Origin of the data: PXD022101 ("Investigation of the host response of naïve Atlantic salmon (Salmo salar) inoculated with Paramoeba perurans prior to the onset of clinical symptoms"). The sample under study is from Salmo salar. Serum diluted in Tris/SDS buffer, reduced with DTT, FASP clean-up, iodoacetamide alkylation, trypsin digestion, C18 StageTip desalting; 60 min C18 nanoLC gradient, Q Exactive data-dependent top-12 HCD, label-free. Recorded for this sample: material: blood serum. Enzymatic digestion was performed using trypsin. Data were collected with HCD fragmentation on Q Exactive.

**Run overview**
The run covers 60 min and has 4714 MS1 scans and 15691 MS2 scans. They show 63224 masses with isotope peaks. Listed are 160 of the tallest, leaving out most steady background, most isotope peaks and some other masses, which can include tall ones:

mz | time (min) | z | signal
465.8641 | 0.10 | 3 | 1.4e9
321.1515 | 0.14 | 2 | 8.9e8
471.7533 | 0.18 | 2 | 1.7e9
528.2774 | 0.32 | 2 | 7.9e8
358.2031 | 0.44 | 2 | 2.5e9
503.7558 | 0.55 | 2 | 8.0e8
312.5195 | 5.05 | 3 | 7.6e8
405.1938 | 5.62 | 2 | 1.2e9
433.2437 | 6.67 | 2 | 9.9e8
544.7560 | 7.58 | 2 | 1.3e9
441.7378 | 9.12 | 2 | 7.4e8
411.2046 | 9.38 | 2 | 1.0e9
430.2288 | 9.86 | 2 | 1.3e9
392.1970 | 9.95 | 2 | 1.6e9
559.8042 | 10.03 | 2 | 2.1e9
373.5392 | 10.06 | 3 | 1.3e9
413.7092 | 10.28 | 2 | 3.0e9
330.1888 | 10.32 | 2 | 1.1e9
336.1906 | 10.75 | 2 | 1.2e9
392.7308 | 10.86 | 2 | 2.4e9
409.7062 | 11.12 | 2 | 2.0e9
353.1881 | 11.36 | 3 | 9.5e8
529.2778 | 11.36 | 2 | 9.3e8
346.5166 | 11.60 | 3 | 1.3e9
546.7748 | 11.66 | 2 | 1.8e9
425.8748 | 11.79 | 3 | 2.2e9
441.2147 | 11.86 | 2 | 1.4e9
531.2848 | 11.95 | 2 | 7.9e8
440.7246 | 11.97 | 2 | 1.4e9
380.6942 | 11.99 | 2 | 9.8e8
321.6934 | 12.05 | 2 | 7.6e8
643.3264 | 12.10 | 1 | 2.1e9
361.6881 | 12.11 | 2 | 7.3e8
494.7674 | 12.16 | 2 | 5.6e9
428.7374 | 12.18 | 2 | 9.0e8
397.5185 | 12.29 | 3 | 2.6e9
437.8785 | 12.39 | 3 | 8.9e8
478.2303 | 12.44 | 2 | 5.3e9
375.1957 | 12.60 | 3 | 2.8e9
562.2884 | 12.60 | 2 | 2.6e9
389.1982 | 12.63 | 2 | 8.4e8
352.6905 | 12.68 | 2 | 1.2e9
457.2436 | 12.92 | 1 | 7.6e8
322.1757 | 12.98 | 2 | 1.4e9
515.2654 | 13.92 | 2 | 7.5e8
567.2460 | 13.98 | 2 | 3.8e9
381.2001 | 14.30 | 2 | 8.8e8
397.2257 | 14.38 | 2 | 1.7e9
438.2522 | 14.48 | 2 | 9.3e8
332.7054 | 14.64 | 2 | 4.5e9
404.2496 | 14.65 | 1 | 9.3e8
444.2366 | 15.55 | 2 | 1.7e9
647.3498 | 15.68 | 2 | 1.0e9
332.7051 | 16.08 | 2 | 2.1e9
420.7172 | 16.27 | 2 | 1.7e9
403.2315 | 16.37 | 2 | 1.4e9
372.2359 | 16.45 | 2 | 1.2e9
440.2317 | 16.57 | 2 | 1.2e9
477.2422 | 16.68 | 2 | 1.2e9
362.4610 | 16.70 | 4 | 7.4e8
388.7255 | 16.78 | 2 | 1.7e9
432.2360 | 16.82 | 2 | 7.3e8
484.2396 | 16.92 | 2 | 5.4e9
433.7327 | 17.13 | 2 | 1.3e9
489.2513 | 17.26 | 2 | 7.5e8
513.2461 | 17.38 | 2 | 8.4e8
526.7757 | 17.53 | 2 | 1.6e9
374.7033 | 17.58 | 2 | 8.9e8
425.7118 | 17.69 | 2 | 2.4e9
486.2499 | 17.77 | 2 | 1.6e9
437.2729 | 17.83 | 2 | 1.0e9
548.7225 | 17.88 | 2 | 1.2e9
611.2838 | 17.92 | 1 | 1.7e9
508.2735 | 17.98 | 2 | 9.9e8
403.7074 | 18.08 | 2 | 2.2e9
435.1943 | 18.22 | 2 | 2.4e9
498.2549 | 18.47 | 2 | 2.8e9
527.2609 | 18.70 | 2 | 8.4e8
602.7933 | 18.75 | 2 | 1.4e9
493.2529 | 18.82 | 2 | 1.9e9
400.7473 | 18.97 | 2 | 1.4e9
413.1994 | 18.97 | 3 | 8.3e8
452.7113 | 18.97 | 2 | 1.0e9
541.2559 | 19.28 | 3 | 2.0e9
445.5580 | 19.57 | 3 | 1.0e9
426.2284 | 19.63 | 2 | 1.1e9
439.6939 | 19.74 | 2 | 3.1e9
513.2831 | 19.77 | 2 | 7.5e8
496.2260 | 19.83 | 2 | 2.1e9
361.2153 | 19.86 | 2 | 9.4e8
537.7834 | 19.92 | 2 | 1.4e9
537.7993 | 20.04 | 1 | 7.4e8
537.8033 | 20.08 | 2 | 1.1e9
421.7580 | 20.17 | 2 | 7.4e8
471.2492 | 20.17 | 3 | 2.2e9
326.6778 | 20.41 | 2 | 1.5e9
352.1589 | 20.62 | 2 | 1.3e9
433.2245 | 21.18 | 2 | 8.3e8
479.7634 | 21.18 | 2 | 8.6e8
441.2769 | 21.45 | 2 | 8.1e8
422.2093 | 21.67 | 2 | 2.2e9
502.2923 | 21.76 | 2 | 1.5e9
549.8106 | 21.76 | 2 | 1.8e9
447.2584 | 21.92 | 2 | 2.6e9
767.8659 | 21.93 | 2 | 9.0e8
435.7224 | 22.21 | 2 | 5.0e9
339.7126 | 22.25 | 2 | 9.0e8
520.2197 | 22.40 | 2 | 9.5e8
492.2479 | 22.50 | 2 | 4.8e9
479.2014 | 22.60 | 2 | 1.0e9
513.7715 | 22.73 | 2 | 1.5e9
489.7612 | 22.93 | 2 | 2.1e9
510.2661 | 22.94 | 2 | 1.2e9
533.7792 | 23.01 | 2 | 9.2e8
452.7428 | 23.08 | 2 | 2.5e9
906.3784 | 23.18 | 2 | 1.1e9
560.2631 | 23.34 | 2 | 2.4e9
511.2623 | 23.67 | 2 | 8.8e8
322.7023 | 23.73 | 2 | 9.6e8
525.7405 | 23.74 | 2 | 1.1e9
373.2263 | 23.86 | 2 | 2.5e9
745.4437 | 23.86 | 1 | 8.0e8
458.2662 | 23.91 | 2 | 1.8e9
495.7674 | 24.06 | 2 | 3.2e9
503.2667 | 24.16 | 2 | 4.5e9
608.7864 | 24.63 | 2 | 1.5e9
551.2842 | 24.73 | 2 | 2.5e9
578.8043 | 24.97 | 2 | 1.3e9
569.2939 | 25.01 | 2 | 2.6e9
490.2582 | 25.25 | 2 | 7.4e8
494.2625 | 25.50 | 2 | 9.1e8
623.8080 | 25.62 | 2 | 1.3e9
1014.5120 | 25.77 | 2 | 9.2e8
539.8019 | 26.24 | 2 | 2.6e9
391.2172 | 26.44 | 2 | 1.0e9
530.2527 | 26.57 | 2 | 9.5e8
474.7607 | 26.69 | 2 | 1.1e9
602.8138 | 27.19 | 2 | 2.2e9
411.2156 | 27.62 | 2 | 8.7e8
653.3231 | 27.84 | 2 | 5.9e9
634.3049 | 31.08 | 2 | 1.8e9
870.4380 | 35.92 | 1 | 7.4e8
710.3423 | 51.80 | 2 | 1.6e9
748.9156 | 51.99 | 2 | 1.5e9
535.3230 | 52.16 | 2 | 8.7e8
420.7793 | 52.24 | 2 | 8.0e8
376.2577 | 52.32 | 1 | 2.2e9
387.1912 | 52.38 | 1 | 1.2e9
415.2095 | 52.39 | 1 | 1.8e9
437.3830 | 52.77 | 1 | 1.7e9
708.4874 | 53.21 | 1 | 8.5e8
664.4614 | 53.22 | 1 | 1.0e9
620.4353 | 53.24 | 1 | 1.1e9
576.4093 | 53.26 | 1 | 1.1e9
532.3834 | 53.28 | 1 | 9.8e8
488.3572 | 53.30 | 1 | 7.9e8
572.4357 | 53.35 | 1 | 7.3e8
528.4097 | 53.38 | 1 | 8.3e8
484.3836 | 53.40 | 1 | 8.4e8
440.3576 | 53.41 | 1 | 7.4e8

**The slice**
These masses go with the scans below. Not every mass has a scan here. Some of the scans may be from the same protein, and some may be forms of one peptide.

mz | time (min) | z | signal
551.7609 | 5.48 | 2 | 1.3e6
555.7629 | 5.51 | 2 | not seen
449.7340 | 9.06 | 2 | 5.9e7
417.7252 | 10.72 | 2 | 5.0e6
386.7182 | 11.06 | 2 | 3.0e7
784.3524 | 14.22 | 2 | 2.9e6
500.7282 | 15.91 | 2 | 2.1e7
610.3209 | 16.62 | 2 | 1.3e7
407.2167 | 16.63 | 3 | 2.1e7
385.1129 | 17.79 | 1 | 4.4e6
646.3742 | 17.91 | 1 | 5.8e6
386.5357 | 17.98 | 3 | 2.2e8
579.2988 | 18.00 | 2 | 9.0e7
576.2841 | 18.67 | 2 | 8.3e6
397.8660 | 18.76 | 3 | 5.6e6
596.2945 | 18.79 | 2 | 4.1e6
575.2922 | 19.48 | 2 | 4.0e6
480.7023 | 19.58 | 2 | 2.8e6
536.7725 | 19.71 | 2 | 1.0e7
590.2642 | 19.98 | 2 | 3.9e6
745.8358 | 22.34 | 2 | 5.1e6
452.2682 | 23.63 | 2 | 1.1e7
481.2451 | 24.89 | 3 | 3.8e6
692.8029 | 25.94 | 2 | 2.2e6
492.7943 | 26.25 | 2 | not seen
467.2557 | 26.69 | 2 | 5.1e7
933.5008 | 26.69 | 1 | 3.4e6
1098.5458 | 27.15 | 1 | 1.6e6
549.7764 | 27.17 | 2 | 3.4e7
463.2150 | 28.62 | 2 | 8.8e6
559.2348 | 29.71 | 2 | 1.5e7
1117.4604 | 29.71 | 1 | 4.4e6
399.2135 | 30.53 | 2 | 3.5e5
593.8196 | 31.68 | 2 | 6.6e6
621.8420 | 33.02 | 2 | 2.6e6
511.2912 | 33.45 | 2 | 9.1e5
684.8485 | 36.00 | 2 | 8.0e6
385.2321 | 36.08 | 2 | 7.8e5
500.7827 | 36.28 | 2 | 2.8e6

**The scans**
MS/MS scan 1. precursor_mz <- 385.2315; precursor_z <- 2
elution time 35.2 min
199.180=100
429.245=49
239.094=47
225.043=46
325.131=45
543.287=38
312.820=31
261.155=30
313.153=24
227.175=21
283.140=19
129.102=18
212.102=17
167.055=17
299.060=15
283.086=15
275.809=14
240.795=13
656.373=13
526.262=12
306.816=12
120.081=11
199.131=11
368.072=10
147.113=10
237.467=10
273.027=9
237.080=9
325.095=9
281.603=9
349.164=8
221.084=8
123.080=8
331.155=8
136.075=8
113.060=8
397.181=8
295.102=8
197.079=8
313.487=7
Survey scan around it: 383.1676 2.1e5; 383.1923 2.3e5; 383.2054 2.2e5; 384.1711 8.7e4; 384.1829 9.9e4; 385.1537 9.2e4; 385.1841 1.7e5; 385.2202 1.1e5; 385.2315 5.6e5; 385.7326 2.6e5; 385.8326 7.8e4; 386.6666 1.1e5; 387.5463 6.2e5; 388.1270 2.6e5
Peak annotations: 147.113 (y1) | 261.155 (y2) | 429.245 (y4) | 543.287 (y5) | 656.373 (y6) | 227.175 (b2) | 129.102 (y1-H2O) | 526.262 (y5-NH3) | 199.180 (a2) | 283.140 (internal NPA) | 397.181 (internal NPAN)
Matches:
  IINPANK, 0.99
Source protein: Thyroxine-binding globulin (LOC106580072, A0A1S3NL72)

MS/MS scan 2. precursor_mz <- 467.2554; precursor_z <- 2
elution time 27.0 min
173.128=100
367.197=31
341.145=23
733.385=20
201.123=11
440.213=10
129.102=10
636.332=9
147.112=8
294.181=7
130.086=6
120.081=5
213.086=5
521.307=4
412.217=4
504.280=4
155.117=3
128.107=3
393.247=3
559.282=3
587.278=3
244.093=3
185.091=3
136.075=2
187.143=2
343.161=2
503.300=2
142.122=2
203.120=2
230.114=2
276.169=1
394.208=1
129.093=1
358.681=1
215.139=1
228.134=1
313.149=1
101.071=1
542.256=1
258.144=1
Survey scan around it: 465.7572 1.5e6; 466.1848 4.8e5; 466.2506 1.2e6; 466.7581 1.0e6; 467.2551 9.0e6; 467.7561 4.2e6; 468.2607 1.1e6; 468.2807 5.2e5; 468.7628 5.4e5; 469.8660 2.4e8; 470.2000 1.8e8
Peak annotations: 147.112 (y1) | 294.181 (y2) | 393.247 (y3) | 521.307 (y4) | 636.332 (y5) | 733.385 (y6) | 367.197 (y6++) | 201.123 (b2) | 129.102 (y1-H2O) | 130.086 (y1-NH3) | 276.169 (y2-H2O) | 503.300 (y4-H2O) | 504.280 (y4-NH3) | 358.681 (y6-NH3++) | 173.128 (a2) | 185.091 (internal PD-CO) | 213.086 (internal PD) | 228.134 (internal QV) | 244.093 (internal DQ) | 341.145 (internal PDQ) | 343.161 (internal DQV) | 440.213 (internal PDQV) | 587.278 (internal PDQVF) | 101.071 (immonium Q) | 120.081 (immonium F)
Matches:
  SLPDQVFK, 0.99
Source protein: Insulin-like growth factor-binding protein complex acid labile subunit (LOC106607361, A0A1S3S5X3)

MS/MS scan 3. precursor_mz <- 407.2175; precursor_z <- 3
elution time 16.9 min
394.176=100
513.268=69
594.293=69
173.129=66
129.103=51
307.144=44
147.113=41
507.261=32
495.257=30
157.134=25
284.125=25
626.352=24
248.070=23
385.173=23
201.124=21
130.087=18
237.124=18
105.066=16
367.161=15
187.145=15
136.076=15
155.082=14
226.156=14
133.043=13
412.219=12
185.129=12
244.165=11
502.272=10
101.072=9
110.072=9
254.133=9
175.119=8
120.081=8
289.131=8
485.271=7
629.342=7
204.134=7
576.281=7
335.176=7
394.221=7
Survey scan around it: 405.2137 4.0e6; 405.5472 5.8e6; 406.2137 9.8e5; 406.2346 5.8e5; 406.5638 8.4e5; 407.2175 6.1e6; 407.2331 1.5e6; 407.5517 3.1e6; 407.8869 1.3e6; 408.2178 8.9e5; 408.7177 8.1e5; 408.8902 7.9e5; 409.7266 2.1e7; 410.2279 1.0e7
Peak annotations: 147.113 (y1) | 307.144 (y2) | 394.176 (y3) | 507.261 (y4) | 254.133 (y4++) | 594.293 (y5) | 626.352 (b7) | 129.103 (y1-H2O) | 130.087 (y1-NH3) | 289.131 (y2-H2O) | 576.281 (y5-H2O) | 101.072 (a2) | 133.043 (immonium C(cam))
Matches:
  AGGRGARSISC(+57.02)K, 0.90
Source protein: Inhibitory synaptic factor 2A-like (LOC106607400, A0A1S3S645)

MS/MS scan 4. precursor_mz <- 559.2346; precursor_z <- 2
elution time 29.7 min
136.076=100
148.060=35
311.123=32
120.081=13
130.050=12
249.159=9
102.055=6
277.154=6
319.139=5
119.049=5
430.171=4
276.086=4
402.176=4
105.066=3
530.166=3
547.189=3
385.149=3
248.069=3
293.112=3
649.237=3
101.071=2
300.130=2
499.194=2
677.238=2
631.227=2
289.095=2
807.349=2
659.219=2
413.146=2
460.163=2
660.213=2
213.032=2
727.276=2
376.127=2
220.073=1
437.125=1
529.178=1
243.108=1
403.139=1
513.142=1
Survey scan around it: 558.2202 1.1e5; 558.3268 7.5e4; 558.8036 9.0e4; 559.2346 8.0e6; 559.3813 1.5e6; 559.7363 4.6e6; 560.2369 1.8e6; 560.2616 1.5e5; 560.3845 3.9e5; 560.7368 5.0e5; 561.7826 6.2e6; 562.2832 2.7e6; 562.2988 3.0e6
Peak annotations: 148.060 (y1) | 311.123 (y2) | 248.069 (b2) | 376.127 (b3) | 547.189 (b5) | 807.349 (b7) | 130.050 (y1-H2O) | 293.112 (y2-H2O) | 529.178 (b5-H2O) | 530.166 (b5-NH3) | 677.238 (b6-NH3) | 220.073 (a2) | 243.108 (internal QN) | 249.159 (internal LY-CO) | 277.154 (internal LY) | 289.095 (internal C(+57.02)Q) | 300.130 (internal QNG) | 319.139 (internal NGF) | 403.139 (internal C(+57.02)QN) | 460.163 (internal C(+57.02)QNG) | 101.071 (immonium Q) | 102.055 (immonium E) | 120.081 (immonium F) | 136.076 (immonium Y)
Matches:
  SC(+57.02)QNGFLYE, 0.99
Source protein: Nucleoside diphosphate kinase (NDKA, B5XCJ8)

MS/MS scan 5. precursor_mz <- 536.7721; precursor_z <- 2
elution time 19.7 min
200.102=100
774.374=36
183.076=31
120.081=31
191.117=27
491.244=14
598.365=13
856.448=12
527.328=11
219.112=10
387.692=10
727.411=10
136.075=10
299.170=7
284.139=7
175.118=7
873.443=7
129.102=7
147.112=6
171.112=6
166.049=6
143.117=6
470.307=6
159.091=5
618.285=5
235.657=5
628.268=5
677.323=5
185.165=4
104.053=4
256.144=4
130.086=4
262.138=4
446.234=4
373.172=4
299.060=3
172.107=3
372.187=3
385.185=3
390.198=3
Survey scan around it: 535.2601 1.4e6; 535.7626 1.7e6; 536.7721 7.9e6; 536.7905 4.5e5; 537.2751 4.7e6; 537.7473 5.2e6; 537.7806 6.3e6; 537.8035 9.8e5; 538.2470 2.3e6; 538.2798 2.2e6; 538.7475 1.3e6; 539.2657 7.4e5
Peak annotations: 147.112 (y1) | 262.138 (y2) | 390.198 (y3) | 491.244 (y4) | 677.323 (y5) | 774.374 (y6) | 387.692 (y6++) | 873.443 (y7) | 200.102 (b2) | 299.170 (b3) | 129.102 (y1-H2O) | 130.086 (y1-NH3) | 372.187 (y3-H2O) | 373.172 (y3-NH3) | 183.076 (b2-NH3) | 172.107 (a2) | 256.144 (internal PW-CO) | 284.139 (internal PW) | 385.185 (internal PWT) | 628.268 (internal PWTQD) | 159.091 (immonium W)
Matches:
  AQVPWTQDK, 0.99
Source protein: Glutaminyl-peptide cyclotransferase (LOC106610795, A0A1S3SNE3)

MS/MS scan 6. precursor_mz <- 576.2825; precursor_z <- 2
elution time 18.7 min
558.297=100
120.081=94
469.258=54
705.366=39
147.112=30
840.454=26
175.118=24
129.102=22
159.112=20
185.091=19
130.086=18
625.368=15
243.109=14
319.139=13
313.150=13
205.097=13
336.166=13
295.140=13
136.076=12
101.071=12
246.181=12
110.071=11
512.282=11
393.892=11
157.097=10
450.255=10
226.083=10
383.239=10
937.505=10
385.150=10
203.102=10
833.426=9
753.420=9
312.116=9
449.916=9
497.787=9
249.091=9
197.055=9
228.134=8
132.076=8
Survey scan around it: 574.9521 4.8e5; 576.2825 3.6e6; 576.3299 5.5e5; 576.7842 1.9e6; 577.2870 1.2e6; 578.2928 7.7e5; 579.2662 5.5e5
Peak annotations: 175.118 (y1) | 558.297 (y5) | 705.366 (y6) | 833.426 (y7) | 205.097 (b2) | 319.139 (b3) | 295.140 (internal PNT-H2O) | 313.150 (internal PNT) | 101.071 (immonium Q) | 120.081 (immonium F)
Matches:
  FGNQFPNTAR, 0.99
Source protein: Glutaminyl-peptide cyclotransferase (LOC106610795, A0A1S3SNE3)

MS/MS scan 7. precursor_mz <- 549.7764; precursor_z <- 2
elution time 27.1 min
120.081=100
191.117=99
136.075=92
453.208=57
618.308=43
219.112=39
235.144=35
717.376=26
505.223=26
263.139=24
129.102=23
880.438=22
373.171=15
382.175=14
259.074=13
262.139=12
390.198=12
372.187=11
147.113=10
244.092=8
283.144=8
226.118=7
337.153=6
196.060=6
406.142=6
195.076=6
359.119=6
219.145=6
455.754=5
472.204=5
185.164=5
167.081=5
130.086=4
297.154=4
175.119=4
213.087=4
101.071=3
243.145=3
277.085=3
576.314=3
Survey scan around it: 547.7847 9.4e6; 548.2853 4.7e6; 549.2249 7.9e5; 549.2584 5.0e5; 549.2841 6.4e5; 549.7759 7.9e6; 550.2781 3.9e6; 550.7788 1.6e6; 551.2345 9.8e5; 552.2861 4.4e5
Peak annotations: 147.113 (y1) | 262.139 (y2) | 390.198 (y3) | 505.223 (y4) | 618.308 (y5) | 717.376 (y6) | 880.438 (y7) | 219.112 (b2) | 382.175 (b3) | 129.102 (y1-H2O) | 130.086 (y1-NH3) | 372.187 (y3-H2O) | 373.171 (y3-NH3) | 576.314 (b5-H2O) | 191.117 (a2) | 235.144 (internal YV-CO) | 244.092 (internal DQ) | 263.139 (internal YV) | 359.119 (internal DQD) | 472.204 (internal IDQD) | 101.071 (immonium Q) | 120.081 (immonium F) | 136.075 (immonium Y)
Matches:
  AFYVIDQDK, 0.98
Source protein: Parvalbumin beta 2 (Q91483)

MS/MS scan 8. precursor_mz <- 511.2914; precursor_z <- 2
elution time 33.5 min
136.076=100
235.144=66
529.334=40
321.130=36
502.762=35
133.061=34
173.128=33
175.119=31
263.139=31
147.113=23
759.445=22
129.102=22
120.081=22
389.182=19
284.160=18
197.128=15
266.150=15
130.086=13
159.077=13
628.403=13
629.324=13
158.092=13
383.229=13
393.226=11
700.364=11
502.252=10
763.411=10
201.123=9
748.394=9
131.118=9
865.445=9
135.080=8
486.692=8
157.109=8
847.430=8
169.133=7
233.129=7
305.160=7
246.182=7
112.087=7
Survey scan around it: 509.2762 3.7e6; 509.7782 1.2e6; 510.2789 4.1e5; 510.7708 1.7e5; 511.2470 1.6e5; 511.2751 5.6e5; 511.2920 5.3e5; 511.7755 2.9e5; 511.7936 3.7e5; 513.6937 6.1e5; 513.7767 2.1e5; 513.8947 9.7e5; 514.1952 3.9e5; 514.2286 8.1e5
Peak annotations: 147.113 (y1) | 246.182 (y2) | 529.334 (y5) | 628.403 (y6) | 759.445 (y7) | 263.139 (b2) | 129.102 (y1-H2O) | 130.086 (y1-NH3) | 235.144 (a2) | 169.133 (internal VP-CO) | 197.128 (internal VP) | 266.150 (internal VPS-H2O) | 284.160 (internal VPS) | 383.229 (internal VPSV) | 136.076 (immonium Y)
Matches:
  VYMVPSVVK, 0.99
Source protein: Basal cell adhesion molecule isoform X1 (LOC106605682, A0A1S3RYP0)
Apparently also in the isolation window: RTELEAFR/2 at m/z 511.28, with 175.119 (y1) | 393.226 (y3) | 629.324 (b5) | 700.364 (b6) | 847.430 (b7) | 865.445 (y7)

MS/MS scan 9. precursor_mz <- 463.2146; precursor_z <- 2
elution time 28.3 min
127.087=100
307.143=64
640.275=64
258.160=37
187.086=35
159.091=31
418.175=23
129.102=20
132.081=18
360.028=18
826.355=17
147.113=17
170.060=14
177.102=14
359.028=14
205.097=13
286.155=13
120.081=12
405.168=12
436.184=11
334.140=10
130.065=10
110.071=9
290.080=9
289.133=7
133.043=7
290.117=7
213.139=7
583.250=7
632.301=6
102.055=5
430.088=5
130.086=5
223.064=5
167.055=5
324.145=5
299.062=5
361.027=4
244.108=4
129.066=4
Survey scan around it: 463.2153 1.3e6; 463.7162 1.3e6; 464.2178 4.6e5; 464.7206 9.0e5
Peak annotations: 147.113 (y1) | 307.143 (y2) | 436.184 (y3) | 583.250 (y4) | 640.275 (y5) | 826.355 (y6) | 286.155 (b2) | 129.102 (y1-H2O) | 130.086 (y1-NH3) | 289.133 (y2-H2O) | 290.117 (y2-NH3) | 418.175 (y3-H2O) | 405.168 (y6-NH3++) | 258.160 (a2) | 177.102 (internal GF-CO) | 205.097 (internal GF) | 244.108 (internal WG) | 290.080 (internal EC(+57.02)) | 334.140 (internal GFE) | 102.055 (immonium E) | 120.081 (immonium F) | 133.043 (immonium C(cam)) | 159.091 (immonium W)
Matches:
  VWGFEC(+57.02)K, 0.99
Source protein: Hemagglutinin/amebocyte aggregation factor (LOC106599956, A0ABM3DAF0)

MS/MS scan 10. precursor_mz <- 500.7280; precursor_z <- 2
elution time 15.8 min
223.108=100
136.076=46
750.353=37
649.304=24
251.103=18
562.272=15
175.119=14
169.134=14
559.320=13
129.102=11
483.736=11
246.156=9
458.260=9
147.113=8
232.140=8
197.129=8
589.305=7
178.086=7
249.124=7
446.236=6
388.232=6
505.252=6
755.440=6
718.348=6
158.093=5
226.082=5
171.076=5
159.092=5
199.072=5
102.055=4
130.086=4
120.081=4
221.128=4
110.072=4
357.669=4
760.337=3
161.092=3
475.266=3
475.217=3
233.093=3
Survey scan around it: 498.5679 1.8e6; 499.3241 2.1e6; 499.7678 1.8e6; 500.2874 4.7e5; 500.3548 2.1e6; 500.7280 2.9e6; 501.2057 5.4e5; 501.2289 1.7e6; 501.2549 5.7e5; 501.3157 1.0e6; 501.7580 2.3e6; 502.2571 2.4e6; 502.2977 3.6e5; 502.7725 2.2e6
Peak annotations: 175.119 (y1) | 232.140 (y2) | 505.252 (y4) | 562.272 (y5) | 649.304 (y6) | 750.353 (y7) | 251.103 (b2) | 158.093 (y1-NH3) | 233.093 (b2-H2O) | 223.108 (a2) | 136.076 (immonium Y) | 159.092 (immonium W)
Matches:
  SYTSGSWGR, 0.99
Source protein: Olfactomedin-4 (si:ch211-194m7.8, A0A1S3KM81)

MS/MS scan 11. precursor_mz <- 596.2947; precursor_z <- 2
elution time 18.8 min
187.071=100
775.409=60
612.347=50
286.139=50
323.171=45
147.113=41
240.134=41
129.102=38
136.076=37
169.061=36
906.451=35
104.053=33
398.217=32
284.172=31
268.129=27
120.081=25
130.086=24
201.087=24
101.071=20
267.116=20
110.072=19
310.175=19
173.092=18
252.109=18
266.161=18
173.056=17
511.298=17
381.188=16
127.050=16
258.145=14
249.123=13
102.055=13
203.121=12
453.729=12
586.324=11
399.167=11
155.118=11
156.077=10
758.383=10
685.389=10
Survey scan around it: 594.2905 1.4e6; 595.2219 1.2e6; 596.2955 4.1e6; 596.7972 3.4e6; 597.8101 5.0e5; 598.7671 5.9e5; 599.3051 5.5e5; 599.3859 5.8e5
Peak annotations: 147.113 (y1) | 284.172 (y2) | 398.217 (y3) | 511.298 (y4) | 612.347 (y5) | 775.409 (y6) | 906.451 (y7) | 453.729 (y7++) | 187.071 (b2) | 286.139 (b3) | 129.102 (y1-H2O) | 130.086 (y1-NH3) | 266.161 (y2-H2O) | 381.188 (y3-NH3) | 758.383 (y6-NH3) | 169.061 (b2-H2O) | 268.129 (b3-H2O) | 399.167 (b4-H2O) | 102.055 (a1) | 258.145 (a3) | 252.109 (internal NH) | 104.053 (immonium M) | 110.072 (immonium H) | 136.076 (immonium Y)
Matches:
  EGVMYTINHK, 0.99
Source protein: Ependymin (EPD, B5XCW9)

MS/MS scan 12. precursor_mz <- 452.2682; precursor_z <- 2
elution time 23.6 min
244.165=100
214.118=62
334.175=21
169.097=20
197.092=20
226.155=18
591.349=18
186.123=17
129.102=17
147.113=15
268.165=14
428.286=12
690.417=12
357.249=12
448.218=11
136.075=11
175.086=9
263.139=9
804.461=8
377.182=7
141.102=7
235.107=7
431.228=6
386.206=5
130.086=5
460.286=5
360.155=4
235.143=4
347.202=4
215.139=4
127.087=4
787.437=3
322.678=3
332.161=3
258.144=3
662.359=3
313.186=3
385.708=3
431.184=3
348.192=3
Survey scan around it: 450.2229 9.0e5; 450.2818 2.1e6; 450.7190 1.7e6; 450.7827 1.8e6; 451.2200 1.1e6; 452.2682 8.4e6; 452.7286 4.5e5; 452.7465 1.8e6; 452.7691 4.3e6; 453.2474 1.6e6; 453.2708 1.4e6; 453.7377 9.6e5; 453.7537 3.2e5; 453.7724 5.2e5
Peak annotations: 147.113 (y1) | 244.165 (y2) | 357.249 (y3) | 428.286 (y4) | 591.349 (y5) | 690.417 (y6) | 804.461 (y7) | 214.118 (b2) | 313.186 (b3) | 129.102 (y1-H2O) | 130.086 (y1-NH3) | 226.155 (y2-H2O) | 787.437 (y7-NH3) | 197.092 (b2-NH3) | 186.123 (a2) | 235.107 (internal YA) | 235.143 (internal VY-CO) | 263.139 (internal VY) | 334.175 (internal VYA) | 348.192 (internal YAL) | 377.182 (internal NVY) | 448.218 (internal NVYA) | 136.075 (immonium Y)
Matches:
  VNVYALPK, 0.99
Source protein: Vascular cell adhesion protein 1 isoform X1 (LOC106598299, A0A1S3QXK6)

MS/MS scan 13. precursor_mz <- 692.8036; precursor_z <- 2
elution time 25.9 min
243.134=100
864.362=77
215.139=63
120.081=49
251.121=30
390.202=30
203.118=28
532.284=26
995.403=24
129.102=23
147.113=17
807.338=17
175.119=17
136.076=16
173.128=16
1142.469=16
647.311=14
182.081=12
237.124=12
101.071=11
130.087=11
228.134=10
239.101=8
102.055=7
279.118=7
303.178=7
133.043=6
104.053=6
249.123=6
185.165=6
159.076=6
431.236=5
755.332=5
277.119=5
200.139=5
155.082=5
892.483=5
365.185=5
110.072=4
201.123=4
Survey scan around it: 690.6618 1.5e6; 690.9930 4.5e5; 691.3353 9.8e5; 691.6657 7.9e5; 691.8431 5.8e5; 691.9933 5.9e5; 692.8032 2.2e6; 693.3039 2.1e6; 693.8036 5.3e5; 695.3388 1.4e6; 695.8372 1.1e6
Peak annotations: 175.119 (y1) | 303.178 (y2) | 431.236 (y3) | 532.284 (y4) | 647.311 (y5) | 807.338 (y6) | 864.362 (y7) | 995.403 (y8) | 1142.469 (y9) | 243.134 (b2) | 390.202 (b3) | 215.139 (a2) | 249.123 (internal EF-CO) | 251.121 (internal FM-CO) | 277.119 (internal EF) | 279.118 (internal FM) | 101.071 (immonium Q) | 102.055 (immonium E) | 104.053 (immonium M) | 120.081 (immonium F) | 133.043 (immonium C(cam))
Matches:
  LEFMGC(+57.02)DTQQR, 0.99
Source protein: Coagulation factor VIII (LOC106604360, A0ABM3ES80)

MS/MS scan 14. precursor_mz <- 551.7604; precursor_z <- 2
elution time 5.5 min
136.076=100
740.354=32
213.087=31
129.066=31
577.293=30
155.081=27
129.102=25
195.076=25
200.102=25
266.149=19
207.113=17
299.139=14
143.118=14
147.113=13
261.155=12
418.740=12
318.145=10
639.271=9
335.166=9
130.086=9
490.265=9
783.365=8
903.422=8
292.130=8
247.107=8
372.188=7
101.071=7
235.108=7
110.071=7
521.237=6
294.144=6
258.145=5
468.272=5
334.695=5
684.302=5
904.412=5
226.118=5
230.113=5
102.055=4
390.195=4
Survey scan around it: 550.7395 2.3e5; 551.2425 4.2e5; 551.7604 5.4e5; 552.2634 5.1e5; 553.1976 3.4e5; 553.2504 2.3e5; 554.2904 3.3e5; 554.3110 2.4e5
Peak annotations: 147.113 (y1) | 261.155 (y2) | 490.265 (y4) | 577.293 (y5) | 740.354 (y6) | 903.422 (y7) | 129.066 (b2) | 200.102 (b3) | 129.102 (y1-H2O) | 130.086 (y1-NH3) | 372.188 (y3-NH3) | 101.071 (a2) | 207.113 (internal AY-CO) | 230.113 (internal TQ) | 235.108 (internal AY) | 292.130 (internal GAY) | 136.076 (immonium Y)
Matches:
  AGAYYSTQNK, 0.99
Source protein: Coagulation factor VIII (LOC106604360, A0ABM3ES80)

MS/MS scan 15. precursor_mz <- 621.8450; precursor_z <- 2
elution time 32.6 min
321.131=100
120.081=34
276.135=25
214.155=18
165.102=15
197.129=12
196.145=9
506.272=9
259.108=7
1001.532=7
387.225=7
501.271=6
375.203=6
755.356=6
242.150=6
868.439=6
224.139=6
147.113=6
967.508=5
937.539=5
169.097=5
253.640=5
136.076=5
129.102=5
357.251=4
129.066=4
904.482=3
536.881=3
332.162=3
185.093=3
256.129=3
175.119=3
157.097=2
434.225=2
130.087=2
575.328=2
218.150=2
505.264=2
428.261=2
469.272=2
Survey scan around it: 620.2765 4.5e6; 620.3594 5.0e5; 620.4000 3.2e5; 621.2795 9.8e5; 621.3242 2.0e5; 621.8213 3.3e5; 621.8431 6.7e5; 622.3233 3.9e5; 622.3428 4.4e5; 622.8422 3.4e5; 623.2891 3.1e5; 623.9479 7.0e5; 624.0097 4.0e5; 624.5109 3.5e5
Peak annotations: 147.113 (y1) | 357.251 (y3) | 904.482 (y8) | 1001.532 (y9) | 501.271 (y9++) | 242.150 (b2) | 129.102 (y1-H2O) | 130.087 (y1-NH3) | 937.539 (y9-CH4SO) | 469.272 (y9-CH4SO++) | 224.139 (b2-H2O) | 214.155 (a2)
Matches:
  QLPSEALM(+15.99)PLK, 0.90
Source protein: Insulin-like growth factor-binding protein complex acid labile subunit (LOC106607361, A0A1S3S5X3)

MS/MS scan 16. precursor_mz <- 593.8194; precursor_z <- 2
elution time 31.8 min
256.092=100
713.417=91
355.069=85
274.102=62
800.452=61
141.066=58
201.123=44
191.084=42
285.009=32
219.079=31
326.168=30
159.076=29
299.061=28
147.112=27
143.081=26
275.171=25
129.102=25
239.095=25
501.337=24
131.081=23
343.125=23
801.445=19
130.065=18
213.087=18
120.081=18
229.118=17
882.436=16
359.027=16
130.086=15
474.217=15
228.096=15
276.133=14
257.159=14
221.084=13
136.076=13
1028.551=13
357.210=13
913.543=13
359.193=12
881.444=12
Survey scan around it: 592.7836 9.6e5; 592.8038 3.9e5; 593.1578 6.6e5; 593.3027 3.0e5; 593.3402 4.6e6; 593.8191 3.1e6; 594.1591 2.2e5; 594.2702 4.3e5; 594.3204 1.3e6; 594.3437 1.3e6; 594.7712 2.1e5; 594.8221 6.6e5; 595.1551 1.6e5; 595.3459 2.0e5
Peak annotations: 147.112 (y1) | 275.171 (y2) | 501.337 (y4) | 713.417 (y6) | 357.210 (y6++) | 800.452 (y7) | 913.543 (y8) | 1028.551 (y9) | 159.076 (b2) | 274.102 (b3) | 474.217 (b5) | 129.102 (y1-H2O) | 130.086 (y1-NH3) | 257.159 (y2-H2O) | 141.066 (b2-H2O) | 256.092 (b3-H2O) | 131.081 (a2) | 201.123 (internal LS) | 213.087 (internal PD) | 229.118 (internal DL) | 326.168 (internal PDL)
Matches:
  GTDLSPDLLQK, 0.99
Source protein: Lipocalin (LIPO, B5X6W0)

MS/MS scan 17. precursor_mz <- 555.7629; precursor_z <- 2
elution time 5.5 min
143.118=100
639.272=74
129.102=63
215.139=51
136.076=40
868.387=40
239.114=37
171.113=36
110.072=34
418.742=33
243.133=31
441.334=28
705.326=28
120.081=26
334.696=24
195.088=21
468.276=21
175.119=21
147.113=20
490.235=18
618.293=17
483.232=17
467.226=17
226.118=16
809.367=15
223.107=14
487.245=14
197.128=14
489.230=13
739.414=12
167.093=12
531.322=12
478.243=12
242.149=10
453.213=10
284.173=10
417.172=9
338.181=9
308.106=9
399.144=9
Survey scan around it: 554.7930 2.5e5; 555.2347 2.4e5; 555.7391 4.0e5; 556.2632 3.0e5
Peak annotations: 175.119 (y1) | 490.235 (y5) | 618.293 (y6) | 705.326 (y7) | 868.387 (y8) | 243.133 (b2) | 215.139 (a2) | 417.172 (internal SQNS) | 136.076 (immonium Y)
Matches:
  LEYSQNSGGR, 0.99
Source protein: Nucleolin (ncl, A0A1S3MQ74)

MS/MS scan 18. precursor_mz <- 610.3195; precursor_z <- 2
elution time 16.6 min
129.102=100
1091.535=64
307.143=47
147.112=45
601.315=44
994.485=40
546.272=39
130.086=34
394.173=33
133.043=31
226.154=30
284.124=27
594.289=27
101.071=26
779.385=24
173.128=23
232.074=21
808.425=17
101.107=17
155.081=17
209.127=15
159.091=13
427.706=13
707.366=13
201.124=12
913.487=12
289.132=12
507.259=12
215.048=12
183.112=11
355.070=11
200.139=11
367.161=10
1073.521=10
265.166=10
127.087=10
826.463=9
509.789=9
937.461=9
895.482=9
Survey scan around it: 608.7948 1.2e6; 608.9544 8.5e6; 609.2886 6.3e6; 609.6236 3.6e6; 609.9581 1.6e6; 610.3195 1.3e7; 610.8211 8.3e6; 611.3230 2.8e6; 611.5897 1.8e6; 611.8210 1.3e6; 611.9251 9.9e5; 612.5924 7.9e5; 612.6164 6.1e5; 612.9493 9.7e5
The same neutral mass as scan 3, in a different charge state and at about the same time. Shared peaks include that scan's y1, y2, y3, y4 and y5.
Peak annotations: 147.112 (y1) | 307.143 (y2) | 394.173 (y3) | 507.259 (y4) | 594.289 (y5) | 826.463 (b9) | 913.487 (b10) | 1073.521 (b11) | 129.102 (y1-H2O) | 130.086 (y1-NH3) | 289.132 (y2-H2O) | 895.482 (b10-H2O) | 101.071 (a2) | 601.315 (parent-H2O++) | 101.107 (immonium K) | 133.043 (immonium C(cam))
Matches:
  AGGRGARSISC(+57.02)K, 0.90
Source protein: Inhibitory synaptic factor 2A-like (LOC106607400, A0A1S3S645)

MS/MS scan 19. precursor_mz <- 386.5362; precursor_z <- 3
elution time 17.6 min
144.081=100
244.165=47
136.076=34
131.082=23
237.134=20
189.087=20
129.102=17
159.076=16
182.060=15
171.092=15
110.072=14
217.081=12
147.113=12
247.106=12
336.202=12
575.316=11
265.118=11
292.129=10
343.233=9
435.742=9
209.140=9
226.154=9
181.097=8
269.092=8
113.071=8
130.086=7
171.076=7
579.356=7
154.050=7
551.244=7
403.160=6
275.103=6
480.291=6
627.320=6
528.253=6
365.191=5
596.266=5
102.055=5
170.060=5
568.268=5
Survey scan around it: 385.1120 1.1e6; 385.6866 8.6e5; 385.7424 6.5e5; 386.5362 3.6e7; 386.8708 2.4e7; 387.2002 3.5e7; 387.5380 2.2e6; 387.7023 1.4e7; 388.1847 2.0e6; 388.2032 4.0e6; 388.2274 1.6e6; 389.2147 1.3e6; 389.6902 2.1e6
Peak annotations: 147.113 (y1) | 244.165 (y2) | 343.233 (y3) | 480.291 (y4) | 579.356 (y5) | 435.742 (y7++) | 159.076 (b2) | 129.102 (y1-H2O) | 130.086 (y1-NH3) | 226.154 (y2-H2O) | 131.082 (a2) | 336.202 (internal VHV) | 365.191 (internal QVH) | 528.253 (internal YQVH) | 102.055 (immonium E) | 110.072 (immonium H) | 136.076 (immonium Y)
Matches:
  ASEYQVHVPK, 0.99
Source protein: Thyroxine-binding globulin (LOC106580072, A0A1S3NL72)

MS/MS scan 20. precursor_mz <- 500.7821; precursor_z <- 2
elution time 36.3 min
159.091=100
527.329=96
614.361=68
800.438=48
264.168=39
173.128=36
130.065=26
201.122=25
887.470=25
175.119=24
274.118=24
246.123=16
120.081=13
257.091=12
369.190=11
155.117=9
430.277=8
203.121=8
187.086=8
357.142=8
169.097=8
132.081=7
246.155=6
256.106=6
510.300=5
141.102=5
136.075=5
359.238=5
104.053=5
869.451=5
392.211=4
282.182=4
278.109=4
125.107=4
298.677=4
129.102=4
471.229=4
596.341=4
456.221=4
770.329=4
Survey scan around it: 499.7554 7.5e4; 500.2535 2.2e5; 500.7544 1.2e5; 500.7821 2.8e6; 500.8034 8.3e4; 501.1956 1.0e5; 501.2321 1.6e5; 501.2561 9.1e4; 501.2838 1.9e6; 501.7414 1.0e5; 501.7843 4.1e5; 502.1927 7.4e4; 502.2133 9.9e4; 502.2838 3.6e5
Peak annotations: 175.119 (y1) | 246.155 (y2) | 359.238 (y3) | 430.277 (y4) | 527.329 (y5) | 264.168 (y5++) | 614.361 (y6) | 800.438 (y7) | 887.470 (y8) | 201.122 (b2) | 510.300 (y5-NH3) | 298.677 (y6-H2O++) | 392.211 (y7-NH3++) | 369.190 (b3-H2O) | 456.221 (b4-H2O) | 173.128 (a2) | 141.102 (internal PA-CO) | 169.097 (internal PA) | 246.123 (internal SW-CO) | 256.106 (internal SW-H2O) | 274.118 (internal SW) | 282.182 (internal PAL) | 159.091 (immonium W)
Matches:
  LSWSPALAR, 0.99
Source protein: Coagulation factor VIII (LOC106604360, A0ABM3ES80)

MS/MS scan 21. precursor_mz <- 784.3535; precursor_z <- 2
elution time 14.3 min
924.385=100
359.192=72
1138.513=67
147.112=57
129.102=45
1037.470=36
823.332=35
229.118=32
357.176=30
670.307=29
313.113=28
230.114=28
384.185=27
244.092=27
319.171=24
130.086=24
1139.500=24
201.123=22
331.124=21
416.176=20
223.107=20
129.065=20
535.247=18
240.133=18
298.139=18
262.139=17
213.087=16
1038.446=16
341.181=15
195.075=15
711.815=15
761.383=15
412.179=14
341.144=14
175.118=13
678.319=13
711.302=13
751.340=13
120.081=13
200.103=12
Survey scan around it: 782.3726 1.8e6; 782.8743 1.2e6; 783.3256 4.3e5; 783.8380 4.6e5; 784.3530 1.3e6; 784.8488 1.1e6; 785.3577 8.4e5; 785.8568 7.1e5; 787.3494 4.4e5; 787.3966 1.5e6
Peak annotations: 175.118 (y1) | 319.171 (y3) | 535.247 (y5) | 823.332 (y7) | 924.385 (y8) | 1037.470 (y9) | 1138.513 (y10) | 129.065 (b2) | 244.092 (b3) | 331.124 (b4) | 711.815 (y13-NH3++) | 313.113 (b4-H2O)
Matches:
  AGDSVTITC(+57.02)QSESGR, 0.99
Source protein: Vascular cell adhesion protein 1 isoform X1 (LOC106598299, A0A1S3QXK6)

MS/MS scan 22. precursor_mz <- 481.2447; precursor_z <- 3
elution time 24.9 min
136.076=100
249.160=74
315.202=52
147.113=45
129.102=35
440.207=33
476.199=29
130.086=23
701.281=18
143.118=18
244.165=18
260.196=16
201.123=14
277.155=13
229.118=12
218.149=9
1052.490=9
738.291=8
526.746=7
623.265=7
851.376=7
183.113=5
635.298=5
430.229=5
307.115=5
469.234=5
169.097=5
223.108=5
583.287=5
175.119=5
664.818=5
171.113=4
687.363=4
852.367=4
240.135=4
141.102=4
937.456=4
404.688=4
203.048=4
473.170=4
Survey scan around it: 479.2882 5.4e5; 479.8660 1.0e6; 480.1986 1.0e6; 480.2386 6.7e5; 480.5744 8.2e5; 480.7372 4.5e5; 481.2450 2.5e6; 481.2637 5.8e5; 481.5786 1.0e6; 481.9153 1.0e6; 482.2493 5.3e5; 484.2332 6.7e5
Peak annotations: 147.113 (y1) | 218.149 (y2) | 315.202 (y3) | 430.229 (y4) | 687.363 (y6) | 937.456 (y8) | 469.234 (y8++) | 1052.490 (y9) | 526.746 (y9++) | 583.287 (y10++) | 664.818 (y11++) | 277.155 (b2) | 129.102 (y1-H2O) | 130.086 (y1-NH3) | 201.123 (y2-NH3) | 249.160 (a2) | 141.102 (internal PA-CO) | 169.097 (internal PA) | 229.118 (internal ID) | 136.076 (immonium Y)
Matches:
  LYIDSYEKDPAK, 0.99
Source protein: Phosphoglucomutase-1 (pgm1, B5DG72)

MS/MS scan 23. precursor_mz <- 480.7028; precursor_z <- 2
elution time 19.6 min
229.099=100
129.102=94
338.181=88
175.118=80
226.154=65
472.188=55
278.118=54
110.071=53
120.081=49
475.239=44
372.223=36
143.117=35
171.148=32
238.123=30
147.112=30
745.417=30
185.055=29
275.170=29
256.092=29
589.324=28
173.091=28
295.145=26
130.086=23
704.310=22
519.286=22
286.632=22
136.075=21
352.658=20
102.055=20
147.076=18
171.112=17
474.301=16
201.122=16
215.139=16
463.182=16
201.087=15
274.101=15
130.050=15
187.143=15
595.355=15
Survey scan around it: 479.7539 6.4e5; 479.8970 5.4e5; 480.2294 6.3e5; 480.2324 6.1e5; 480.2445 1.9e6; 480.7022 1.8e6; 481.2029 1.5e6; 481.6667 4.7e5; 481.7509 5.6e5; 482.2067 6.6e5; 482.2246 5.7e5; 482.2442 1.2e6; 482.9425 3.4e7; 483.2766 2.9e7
Peak annotations: none
Matches: unassigned

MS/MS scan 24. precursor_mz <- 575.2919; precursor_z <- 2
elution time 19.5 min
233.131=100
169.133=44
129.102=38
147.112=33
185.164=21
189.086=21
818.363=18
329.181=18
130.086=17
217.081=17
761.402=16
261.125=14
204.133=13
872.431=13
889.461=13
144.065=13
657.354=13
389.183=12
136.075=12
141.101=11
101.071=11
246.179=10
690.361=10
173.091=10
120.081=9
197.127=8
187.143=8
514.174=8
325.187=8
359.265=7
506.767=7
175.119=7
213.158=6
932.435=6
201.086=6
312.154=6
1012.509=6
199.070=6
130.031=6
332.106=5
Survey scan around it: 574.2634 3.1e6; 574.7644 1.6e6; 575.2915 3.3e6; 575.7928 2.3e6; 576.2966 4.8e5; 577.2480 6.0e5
Peak annotations: 147.112 (y1) | 246.179 (y2) | 359.265 (y3) | 690.361 (y6) | 761.402 (y7) | 889.461 (y8) | 261.125 (b2) | 389.183 (b3) | 129.102 (y1-H2O) | 130.086 (y1-NH3) | 872.431 (y8-NH3) | 197.127 (b2-CH4SO) | 325.187 (b3-CH4SO) | 233.131 (a2) | 185.164 (internal LV-CO) | 189.086 (internal SE-CO) | 199.070 (internal SE-H2O) | 213.158 (internal LV) | 217.081 (internal SE) | 332.106 (internal SED) | 101.071 (immonium Q)
Matches:
  M(+15.99)IQASEDLVK, 0.99
Source protein: Nucleoside diphosphate kinase (NDKA, B5XCJ8)

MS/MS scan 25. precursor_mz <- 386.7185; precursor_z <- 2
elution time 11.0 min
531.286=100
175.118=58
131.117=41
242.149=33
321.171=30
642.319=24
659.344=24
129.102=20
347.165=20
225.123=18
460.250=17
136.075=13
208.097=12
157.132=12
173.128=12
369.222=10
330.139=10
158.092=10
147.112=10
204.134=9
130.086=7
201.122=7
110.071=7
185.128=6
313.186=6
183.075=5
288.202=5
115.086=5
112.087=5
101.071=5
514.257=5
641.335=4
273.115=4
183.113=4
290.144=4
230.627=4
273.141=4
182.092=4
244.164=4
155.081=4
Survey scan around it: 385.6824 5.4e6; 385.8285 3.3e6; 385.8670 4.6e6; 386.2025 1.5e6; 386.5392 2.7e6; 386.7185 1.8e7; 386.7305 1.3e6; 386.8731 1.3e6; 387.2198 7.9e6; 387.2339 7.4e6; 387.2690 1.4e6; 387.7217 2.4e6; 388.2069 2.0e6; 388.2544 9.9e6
Peak annotations: 175.118 (y1) | 290.144 (y2) | 347.165 (y3) | 460.250 (y4) | 230.627 (y4++) | 531.286 (y5) | 659.344 (y6) | 242.149 (b2) | 313.186 (b3) | 158.092 (y1-NH3) | 273.115 (y2-NH3) | 330.139 (y3-NH3) | 514.257 (y5-NH3) | 641.335 (y6-H2O) | 642.319 (y6-NH3) | 321.171 (y6-H2O++) | 225.123 (b2-NH3) | 157.132 (internal AL-CO) | 185.128 (internal AL) | 101.071 (immonium Q) | 112.087 (immonium R-NH3)
Matches:
  IQALGDR, 0.99
Source protein: Insulin-like growth factor-binding protein complex acid labile subunit (LOC106607361, A0A1S3S5X3)

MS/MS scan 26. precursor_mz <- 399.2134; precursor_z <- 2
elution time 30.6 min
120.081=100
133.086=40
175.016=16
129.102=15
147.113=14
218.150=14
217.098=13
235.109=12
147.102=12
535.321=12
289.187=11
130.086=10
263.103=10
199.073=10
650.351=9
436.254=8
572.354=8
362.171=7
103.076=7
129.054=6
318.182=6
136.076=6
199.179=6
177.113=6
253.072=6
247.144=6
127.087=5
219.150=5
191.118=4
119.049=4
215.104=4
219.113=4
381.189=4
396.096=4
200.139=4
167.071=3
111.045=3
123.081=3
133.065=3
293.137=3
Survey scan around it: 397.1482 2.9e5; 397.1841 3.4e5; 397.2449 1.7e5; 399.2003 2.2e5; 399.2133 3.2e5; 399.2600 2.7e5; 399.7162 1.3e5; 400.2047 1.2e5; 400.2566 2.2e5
Peak annotations: 147.113 (y1) | 218.150 (y2) | 289.187 (y3) | 436.254 (y4) | 535.321 (y5) | 650.351 (y6) | 263.103 (b2) | 362.171 (b3) | 129.102 (y1-H2O) | 130.086 (y1-NH3) | 200.139 (y2-H2O) | 235.109 (a2) | 191.118 (internal FA-CO) | 215.104 (internal DV) | 219.113 (internal FA) | 219.150 (internal VF-CO) | 247.144 (internal VF) | 318.182 (internal VFA) | 120.081 (immonium F)
Matches:
  FDVFAAK, 0.99
Source protein: Lipocalin (LIPO, B5X6W0)

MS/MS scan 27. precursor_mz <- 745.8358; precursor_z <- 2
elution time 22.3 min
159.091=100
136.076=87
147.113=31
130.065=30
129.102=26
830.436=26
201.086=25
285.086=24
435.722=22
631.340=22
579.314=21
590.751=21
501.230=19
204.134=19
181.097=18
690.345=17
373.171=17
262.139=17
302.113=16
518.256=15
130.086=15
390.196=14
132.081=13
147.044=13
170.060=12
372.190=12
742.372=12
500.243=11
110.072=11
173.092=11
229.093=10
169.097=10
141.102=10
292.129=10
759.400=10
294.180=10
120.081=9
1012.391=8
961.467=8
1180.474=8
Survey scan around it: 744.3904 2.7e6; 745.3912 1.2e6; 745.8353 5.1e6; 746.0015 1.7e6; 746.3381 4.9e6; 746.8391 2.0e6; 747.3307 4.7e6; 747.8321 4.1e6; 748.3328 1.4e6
Peak annotations: 147.113 (y1) | 262.139 (y2) | 390.196 (y3) | 518.256 (y4) | 631.340 (y5) | 759.400 (y6) | 830.436 (y7) | 961.467 (y8) | 302.113 (b2) | 129.102 (y1-H2O) | 130.086 (y1-NH3) | 372.190 (y3-H2O) | 373.171 (y3-NH3) | 500.243 (y4-H2O) | 501.230 (y4-NH3) | 742.372 (y6-NH3) | 229.093 (internal NN) | 159.091 (immonium W)
Matches:
  WDNNMAQIQQDK, 0.99
Source protein: MHC class I antigen (Sasa-ULA, A7KIK0)

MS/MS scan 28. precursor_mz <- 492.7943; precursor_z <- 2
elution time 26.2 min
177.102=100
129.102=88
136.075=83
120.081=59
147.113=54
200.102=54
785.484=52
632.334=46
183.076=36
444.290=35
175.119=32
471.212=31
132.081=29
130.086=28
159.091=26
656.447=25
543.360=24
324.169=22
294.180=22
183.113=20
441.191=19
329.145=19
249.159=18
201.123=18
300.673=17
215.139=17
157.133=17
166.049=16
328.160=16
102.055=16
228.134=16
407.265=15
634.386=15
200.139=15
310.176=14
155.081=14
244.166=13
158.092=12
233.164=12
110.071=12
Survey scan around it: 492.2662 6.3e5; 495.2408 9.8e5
Peak annotations: 175.119 (y1) | 444.290 (y4) | 543.360 (y5) | 656.447 (y6) | 785.484 (y7) | 200.102 (b2) | 329.145 (b3) | 158.092 (y1-NH3) | 183.076 (b2-NH3) | 102.055 (immonium E)
Matches:
  AQELVGVIR, 0.99
Source protein: Glycogen debranching enzyme (LOC106599117, A0A1S3QZX8)

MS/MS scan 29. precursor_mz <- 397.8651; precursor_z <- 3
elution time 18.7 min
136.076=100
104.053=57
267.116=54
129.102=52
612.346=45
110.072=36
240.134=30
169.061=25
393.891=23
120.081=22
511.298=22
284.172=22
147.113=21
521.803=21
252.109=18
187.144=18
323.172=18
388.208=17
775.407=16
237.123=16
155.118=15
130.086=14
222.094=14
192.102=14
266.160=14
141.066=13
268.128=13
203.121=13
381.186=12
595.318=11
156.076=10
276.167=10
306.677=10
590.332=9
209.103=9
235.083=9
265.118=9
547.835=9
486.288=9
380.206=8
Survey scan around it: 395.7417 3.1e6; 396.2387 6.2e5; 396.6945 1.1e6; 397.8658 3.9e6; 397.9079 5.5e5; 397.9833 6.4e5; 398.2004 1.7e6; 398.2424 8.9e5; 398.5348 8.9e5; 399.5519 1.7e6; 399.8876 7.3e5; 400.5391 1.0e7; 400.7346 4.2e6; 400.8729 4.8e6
Same neutral mass as scan 11, at another charge and at about the same time. Recurring here: that scan's y1, y2, y4, y5 and y6.
Peak annotations: 147.113 (y1) | 284.172 (y2) | 511.298 (y4) | 612.346 (y5) | 306.677 (y5++) | 775.407 (y6) | 388.208 (y6++) | 129.102 (y1-H2O) | 130.086 (y1-NH3) | 266.160 (y2-H2O) | 380.206 (y3-H2O) | 381.186 (y3-NH3) | 595.318 (y5-NH3) | 169.061 (b2-H2O) | 268.128 (b3-H2O) | 237.123 (internal YT-CO) | 252.109 (internal NH) | 265.118 (internal YT) | 104.053 (immonium M) | 110.072 (immonium H) | 136.076 (immonium Y)
Matches:
  EGVMYTINHK, 0.99
Source protein: Ependymin (EPD, B5XCW9)

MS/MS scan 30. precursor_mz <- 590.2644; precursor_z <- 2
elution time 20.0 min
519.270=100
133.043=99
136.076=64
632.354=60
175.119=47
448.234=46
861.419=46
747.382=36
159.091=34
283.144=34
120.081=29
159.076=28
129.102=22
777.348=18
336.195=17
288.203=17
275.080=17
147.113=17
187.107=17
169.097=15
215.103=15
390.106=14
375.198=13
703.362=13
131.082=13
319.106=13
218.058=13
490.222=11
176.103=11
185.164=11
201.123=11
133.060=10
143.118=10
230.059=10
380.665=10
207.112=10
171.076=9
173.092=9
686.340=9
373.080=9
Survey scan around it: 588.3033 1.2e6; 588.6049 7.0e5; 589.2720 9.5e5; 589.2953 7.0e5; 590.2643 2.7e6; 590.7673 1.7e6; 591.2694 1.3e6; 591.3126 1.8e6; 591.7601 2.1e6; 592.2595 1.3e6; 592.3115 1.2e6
Peak annotations: 175.119 (y1) | 288.203 (y2) | 448.234 (y3) | 519.270 (y4) | 632.354 (y5) | 747.382 (y6) | 861.419 (y7) | 159.076 (b2) | 319.106 (b3) | 131.082 (a2) | 218.058 (internal GC(+57.02)) | 275.080 (internal C(+57.02)N) | 390.106 (internal C(+57.02)ND) | 133.043 (immonium C(cam))
Matches:
  TGC(+57.02)NDLAC(+57.02)LR, 0.99
Source protein: Carboxylic ester hydrolase (PNBA, B5X1V4)

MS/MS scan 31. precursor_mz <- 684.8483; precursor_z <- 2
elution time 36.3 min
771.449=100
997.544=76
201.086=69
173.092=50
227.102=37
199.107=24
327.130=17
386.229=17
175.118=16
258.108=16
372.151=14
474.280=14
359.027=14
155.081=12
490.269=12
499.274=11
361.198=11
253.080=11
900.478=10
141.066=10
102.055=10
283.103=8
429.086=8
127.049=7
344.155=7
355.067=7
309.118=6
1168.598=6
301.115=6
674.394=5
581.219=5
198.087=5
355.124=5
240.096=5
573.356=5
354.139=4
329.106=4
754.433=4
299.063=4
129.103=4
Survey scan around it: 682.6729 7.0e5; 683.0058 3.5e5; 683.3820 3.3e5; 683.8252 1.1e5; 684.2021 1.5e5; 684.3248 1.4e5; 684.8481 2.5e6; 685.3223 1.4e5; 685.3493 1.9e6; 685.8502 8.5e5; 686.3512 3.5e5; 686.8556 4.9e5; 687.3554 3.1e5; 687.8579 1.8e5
Peak annotations: 175.118 (y1) | 361.198 (y2) | 474.280 (y3) | 573.356 (y4) | 674.394 (y5) | 771.449 (y6) | 386.229 (y6++) | 900.478 (y7) | 997.544 (y8) | 499.274 (y8++) | 1168.598 (y10) | 201.086 (b2) | 258.108 (b3) | 372.151 (b4) | 754.433 (y6-NH3) | 490.269 (y8-H2O++) | 240.096 (b3-H2O) | 354.139 (b4-H2O) | 355.124 (b4-NH3) | 581.219 (b6-NH3) | 173.092 (a2) | 344.155 (a4) | 199.107 (internal PT) | 227.102 (internal PE) | 283.103 (internal EGN-H2O) | 301.115 (internal EGN) | 102.055 (immonium E)
Matches:
  AEGNPEPTVLWR, 0.99
Source protein: Vascular cell adhesion protein 1 isoform X1 (LOC106598299, A0A1S3QXK6)

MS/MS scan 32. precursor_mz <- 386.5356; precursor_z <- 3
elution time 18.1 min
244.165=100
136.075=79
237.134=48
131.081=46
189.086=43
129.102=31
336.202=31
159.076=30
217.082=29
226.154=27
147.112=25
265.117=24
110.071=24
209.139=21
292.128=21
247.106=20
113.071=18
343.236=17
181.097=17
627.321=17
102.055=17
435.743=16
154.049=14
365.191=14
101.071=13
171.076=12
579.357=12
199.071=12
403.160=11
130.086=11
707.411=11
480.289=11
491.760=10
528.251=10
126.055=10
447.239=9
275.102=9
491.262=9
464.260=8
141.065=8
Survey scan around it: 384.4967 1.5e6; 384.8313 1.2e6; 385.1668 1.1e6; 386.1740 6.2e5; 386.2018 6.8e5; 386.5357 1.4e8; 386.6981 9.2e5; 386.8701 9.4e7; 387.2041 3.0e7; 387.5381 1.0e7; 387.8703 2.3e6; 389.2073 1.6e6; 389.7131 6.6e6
The same precursor as scan 19. The peaks in common include scan 19's b2, y1, y2, y3, y4, y5 and y7++.
Peak annotations: 147.112 (y1) | 244.165 (y2) | 343.236 (y3) | 480.289 (y4) | 579.357 (y5) | 707.411 (y6) | 435.743 (y7++) | 159.076 (b2) | 129.102 (y1-H2O) | 130.086 (y1-NH3) | 226.154 (y2-H2O) | 491.262 (y8-H2O++) | 491.760 (y8-NH3++) | 141.065 (b2-H2O) | 131.081 (a2) | 189.086 (internal SE-CO) | 199.071 (internal SE-H2O) | 209.139 (internal VH-CO) | 217.082 (internal SE) | 237.134 (internal VH) | 292.128 (internal YQ) | 336.202 (internal VHV) | 365.191 (internal QVH) | 464.260 (internal QVHV) | 528.251 (internal YQVH) | 101.071 (immonium Q) | 102.055 (immonium E) | 110.071 (immonium H) | 136.075 (immonium Y)
Matches:
  ASEYQVHVPK, 0.99
Source protein: Thyroxine-binding globulin (LOC106580072, A0A1S3NL72)

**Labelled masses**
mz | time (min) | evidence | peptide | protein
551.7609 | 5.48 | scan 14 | AGAYYSTQNK | Coagulation factor VIII (A0ABM3ES80)
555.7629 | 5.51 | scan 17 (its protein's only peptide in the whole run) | LEYSQNSGGR | ncl (rests on one peptide)
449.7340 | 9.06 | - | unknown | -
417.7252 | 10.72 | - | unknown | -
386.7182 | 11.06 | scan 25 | IQALGDR | Insulin-like growth factor-binding protein complex acid labile subunit (A0A1S3S5X3)
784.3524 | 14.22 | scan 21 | AGDSVTITC(+57.02)QSESGR | Vascular cell adhesion protein 1 isoform X1 (A0A1S3QXK6)
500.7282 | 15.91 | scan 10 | SYTSGSWGR | si:ch211-194m7.8
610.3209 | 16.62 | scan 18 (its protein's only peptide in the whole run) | AGGRGARSISC(+57.02)K | Inhibitory synaptic factor 2A-like (A0A1S3S645) (rests on one peptide)
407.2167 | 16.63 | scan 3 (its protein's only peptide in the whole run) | AGGRGARSISC(+57.02)K | Inhibitory synaptic factor 2A-like (A0A1S3S645) (rests on one peptide)
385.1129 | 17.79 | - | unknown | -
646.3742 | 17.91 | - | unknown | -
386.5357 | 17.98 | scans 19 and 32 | ASEYQVHVPK | Thyroxine-binding globulin (A0A1S3NL72)
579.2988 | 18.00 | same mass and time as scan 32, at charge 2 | ASEYQVHVPK | Thyroxine-binding globulin (A0A1S3NL72)
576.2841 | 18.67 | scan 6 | FGNQFPNTAR | Glutaminyl-peptide cyclotransferase (A0A1S3SNE3)
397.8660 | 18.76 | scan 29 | EGVMYTINHK | EPD
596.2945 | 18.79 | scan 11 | EGVMYTINHK | EPD
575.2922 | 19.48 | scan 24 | M(+15.99)IQASEDLVK | NDKA
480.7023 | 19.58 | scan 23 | unknown | -
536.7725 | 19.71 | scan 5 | AQVPWTQDK | Glutaminyl-peptide cyclotransferase (A0A1S3SNE3)
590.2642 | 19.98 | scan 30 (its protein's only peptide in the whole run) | TGC(+57.02)NDLAC(+57.02)LR | PNBA (rests on one peptide)
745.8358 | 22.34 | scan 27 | WDNNMAQIQQDK | Sasa-ULA
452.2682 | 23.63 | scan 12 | VNVYALPK | Vascular cell adhesion protein 1 isoform X1 (A0A1S3QXK6)
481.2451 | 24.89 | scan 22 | LYIDSYEKDPAK | pgm1
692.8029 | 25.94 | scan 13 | LEFMGC(+57.02)DTQQR | Coagulation factor VIII (A0ABM3ES80)
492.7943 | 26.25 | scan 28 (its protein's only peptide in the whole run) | AQELVGVIR | Glycogen debranching enzyme (A0A1S3QZX8) (rests on one peptide)
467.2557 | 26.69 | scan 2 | SLPDQVFK | Insulin-like growth factor-binding protein complex acid labile subunit (A0A1S3S5X3)
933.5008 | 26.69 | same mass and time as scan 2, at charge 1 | SLPDQVFK | Insulin-like growth factor-binding protein complex acid labile subunit (A0A1S3S5X3)
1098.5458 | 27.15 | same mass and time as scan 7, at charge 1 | AFYVIDQDK | Parvalbumin beta 2 (Q91483)
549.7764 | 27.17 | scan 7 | AFYVIDQDK | Parvalbumin beta 2 (Q91483)
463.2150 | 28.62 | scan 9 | VWGFEC(+57.02)K | Hemagglutinin/amebocyte aggregation factor (A0ABM3DAF0)
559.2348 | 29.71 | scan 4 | SC(+57.02)QNGFLYE | NDKA
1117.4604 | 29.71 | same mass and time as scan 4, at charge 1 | SC(+57.02)QNGFLYE | NDKA
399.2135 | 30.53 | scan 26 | FDVFAAK | LIPO
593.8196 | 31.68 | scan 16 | GTDLSPDLLQK | LIPO
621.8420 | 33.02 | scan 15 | QLPSEALM(+15.99)PLK | Insulin-like growth factor-binding protein complex acid labile subunit (A0A1S3S5X3)
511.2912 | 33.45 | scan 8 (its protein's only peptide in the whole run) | VYMVPSVVK | Basal cell adhesion molecule isoform X1 (A0A1S3RYP0) (rests on one peptide)
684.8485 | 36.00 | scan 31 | AEGNPEPTVLWR | Vascular cell adhesion protein 1 isoform X1 (A0A1S3QXK6)
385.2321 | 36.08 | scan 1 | IINPANK | Thyroxine-binding globulin (A0A1S3NL72)
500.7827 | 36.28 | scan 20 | LSWSPALAR | Coagulation factor VIII (A0ABM3ES80)

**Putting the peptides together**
- Scans 1, 19 and 32: 2 peptides of Thyroxine-binding globulin (LOC106580072, A0A1S3NL72). These scans cover residues 323-332 and 432-438 of its 438 residues.
- Scans 2, 15 and 25: 3 peptides of Insulin-like growth factor-binding protein complex acid labile subunit (LOC106607361, A0A1S3S5X3). These scans cover residues 320-326, 370-377 and 466-476 of its 600 residues.
- Scans 4 and 24: 2 peptides of Nucleoside diphosphate kinase (NDKA, B5XCJ8). These scans cover residues 40-49 and 144-152 of its 152 residues.
- Scans 5 and 6: 2 peptides of Glutaminyl-peptide cyclotransferase (LOC106610795, A0A1S3SNE3). These scans cover residues 61-69 and 284-293 of its 399 residues.
- Scans 12, 21 and 31: 3 peptides of Vascular cell adhesion protein 1 isoform X1 (LOC106598299, A0A1S3QXK6). These scans cover residues 137-144, 265-276 and 344-358 of its 646 residues.
- Scans 13, 14 and 20: 3 peptides of Coagulation factor VIII (LOC106604360, A0ABM3ES80). These scans cover residues 1239-1248, 1608-1616 and 1730-1740 of its 1741 residues.
- Scans 16 and 26: 2 peptides of Lipocalin (LIPO, B5X6W0). These scans cover residues 35-41 and 170-180 of its 207 residues.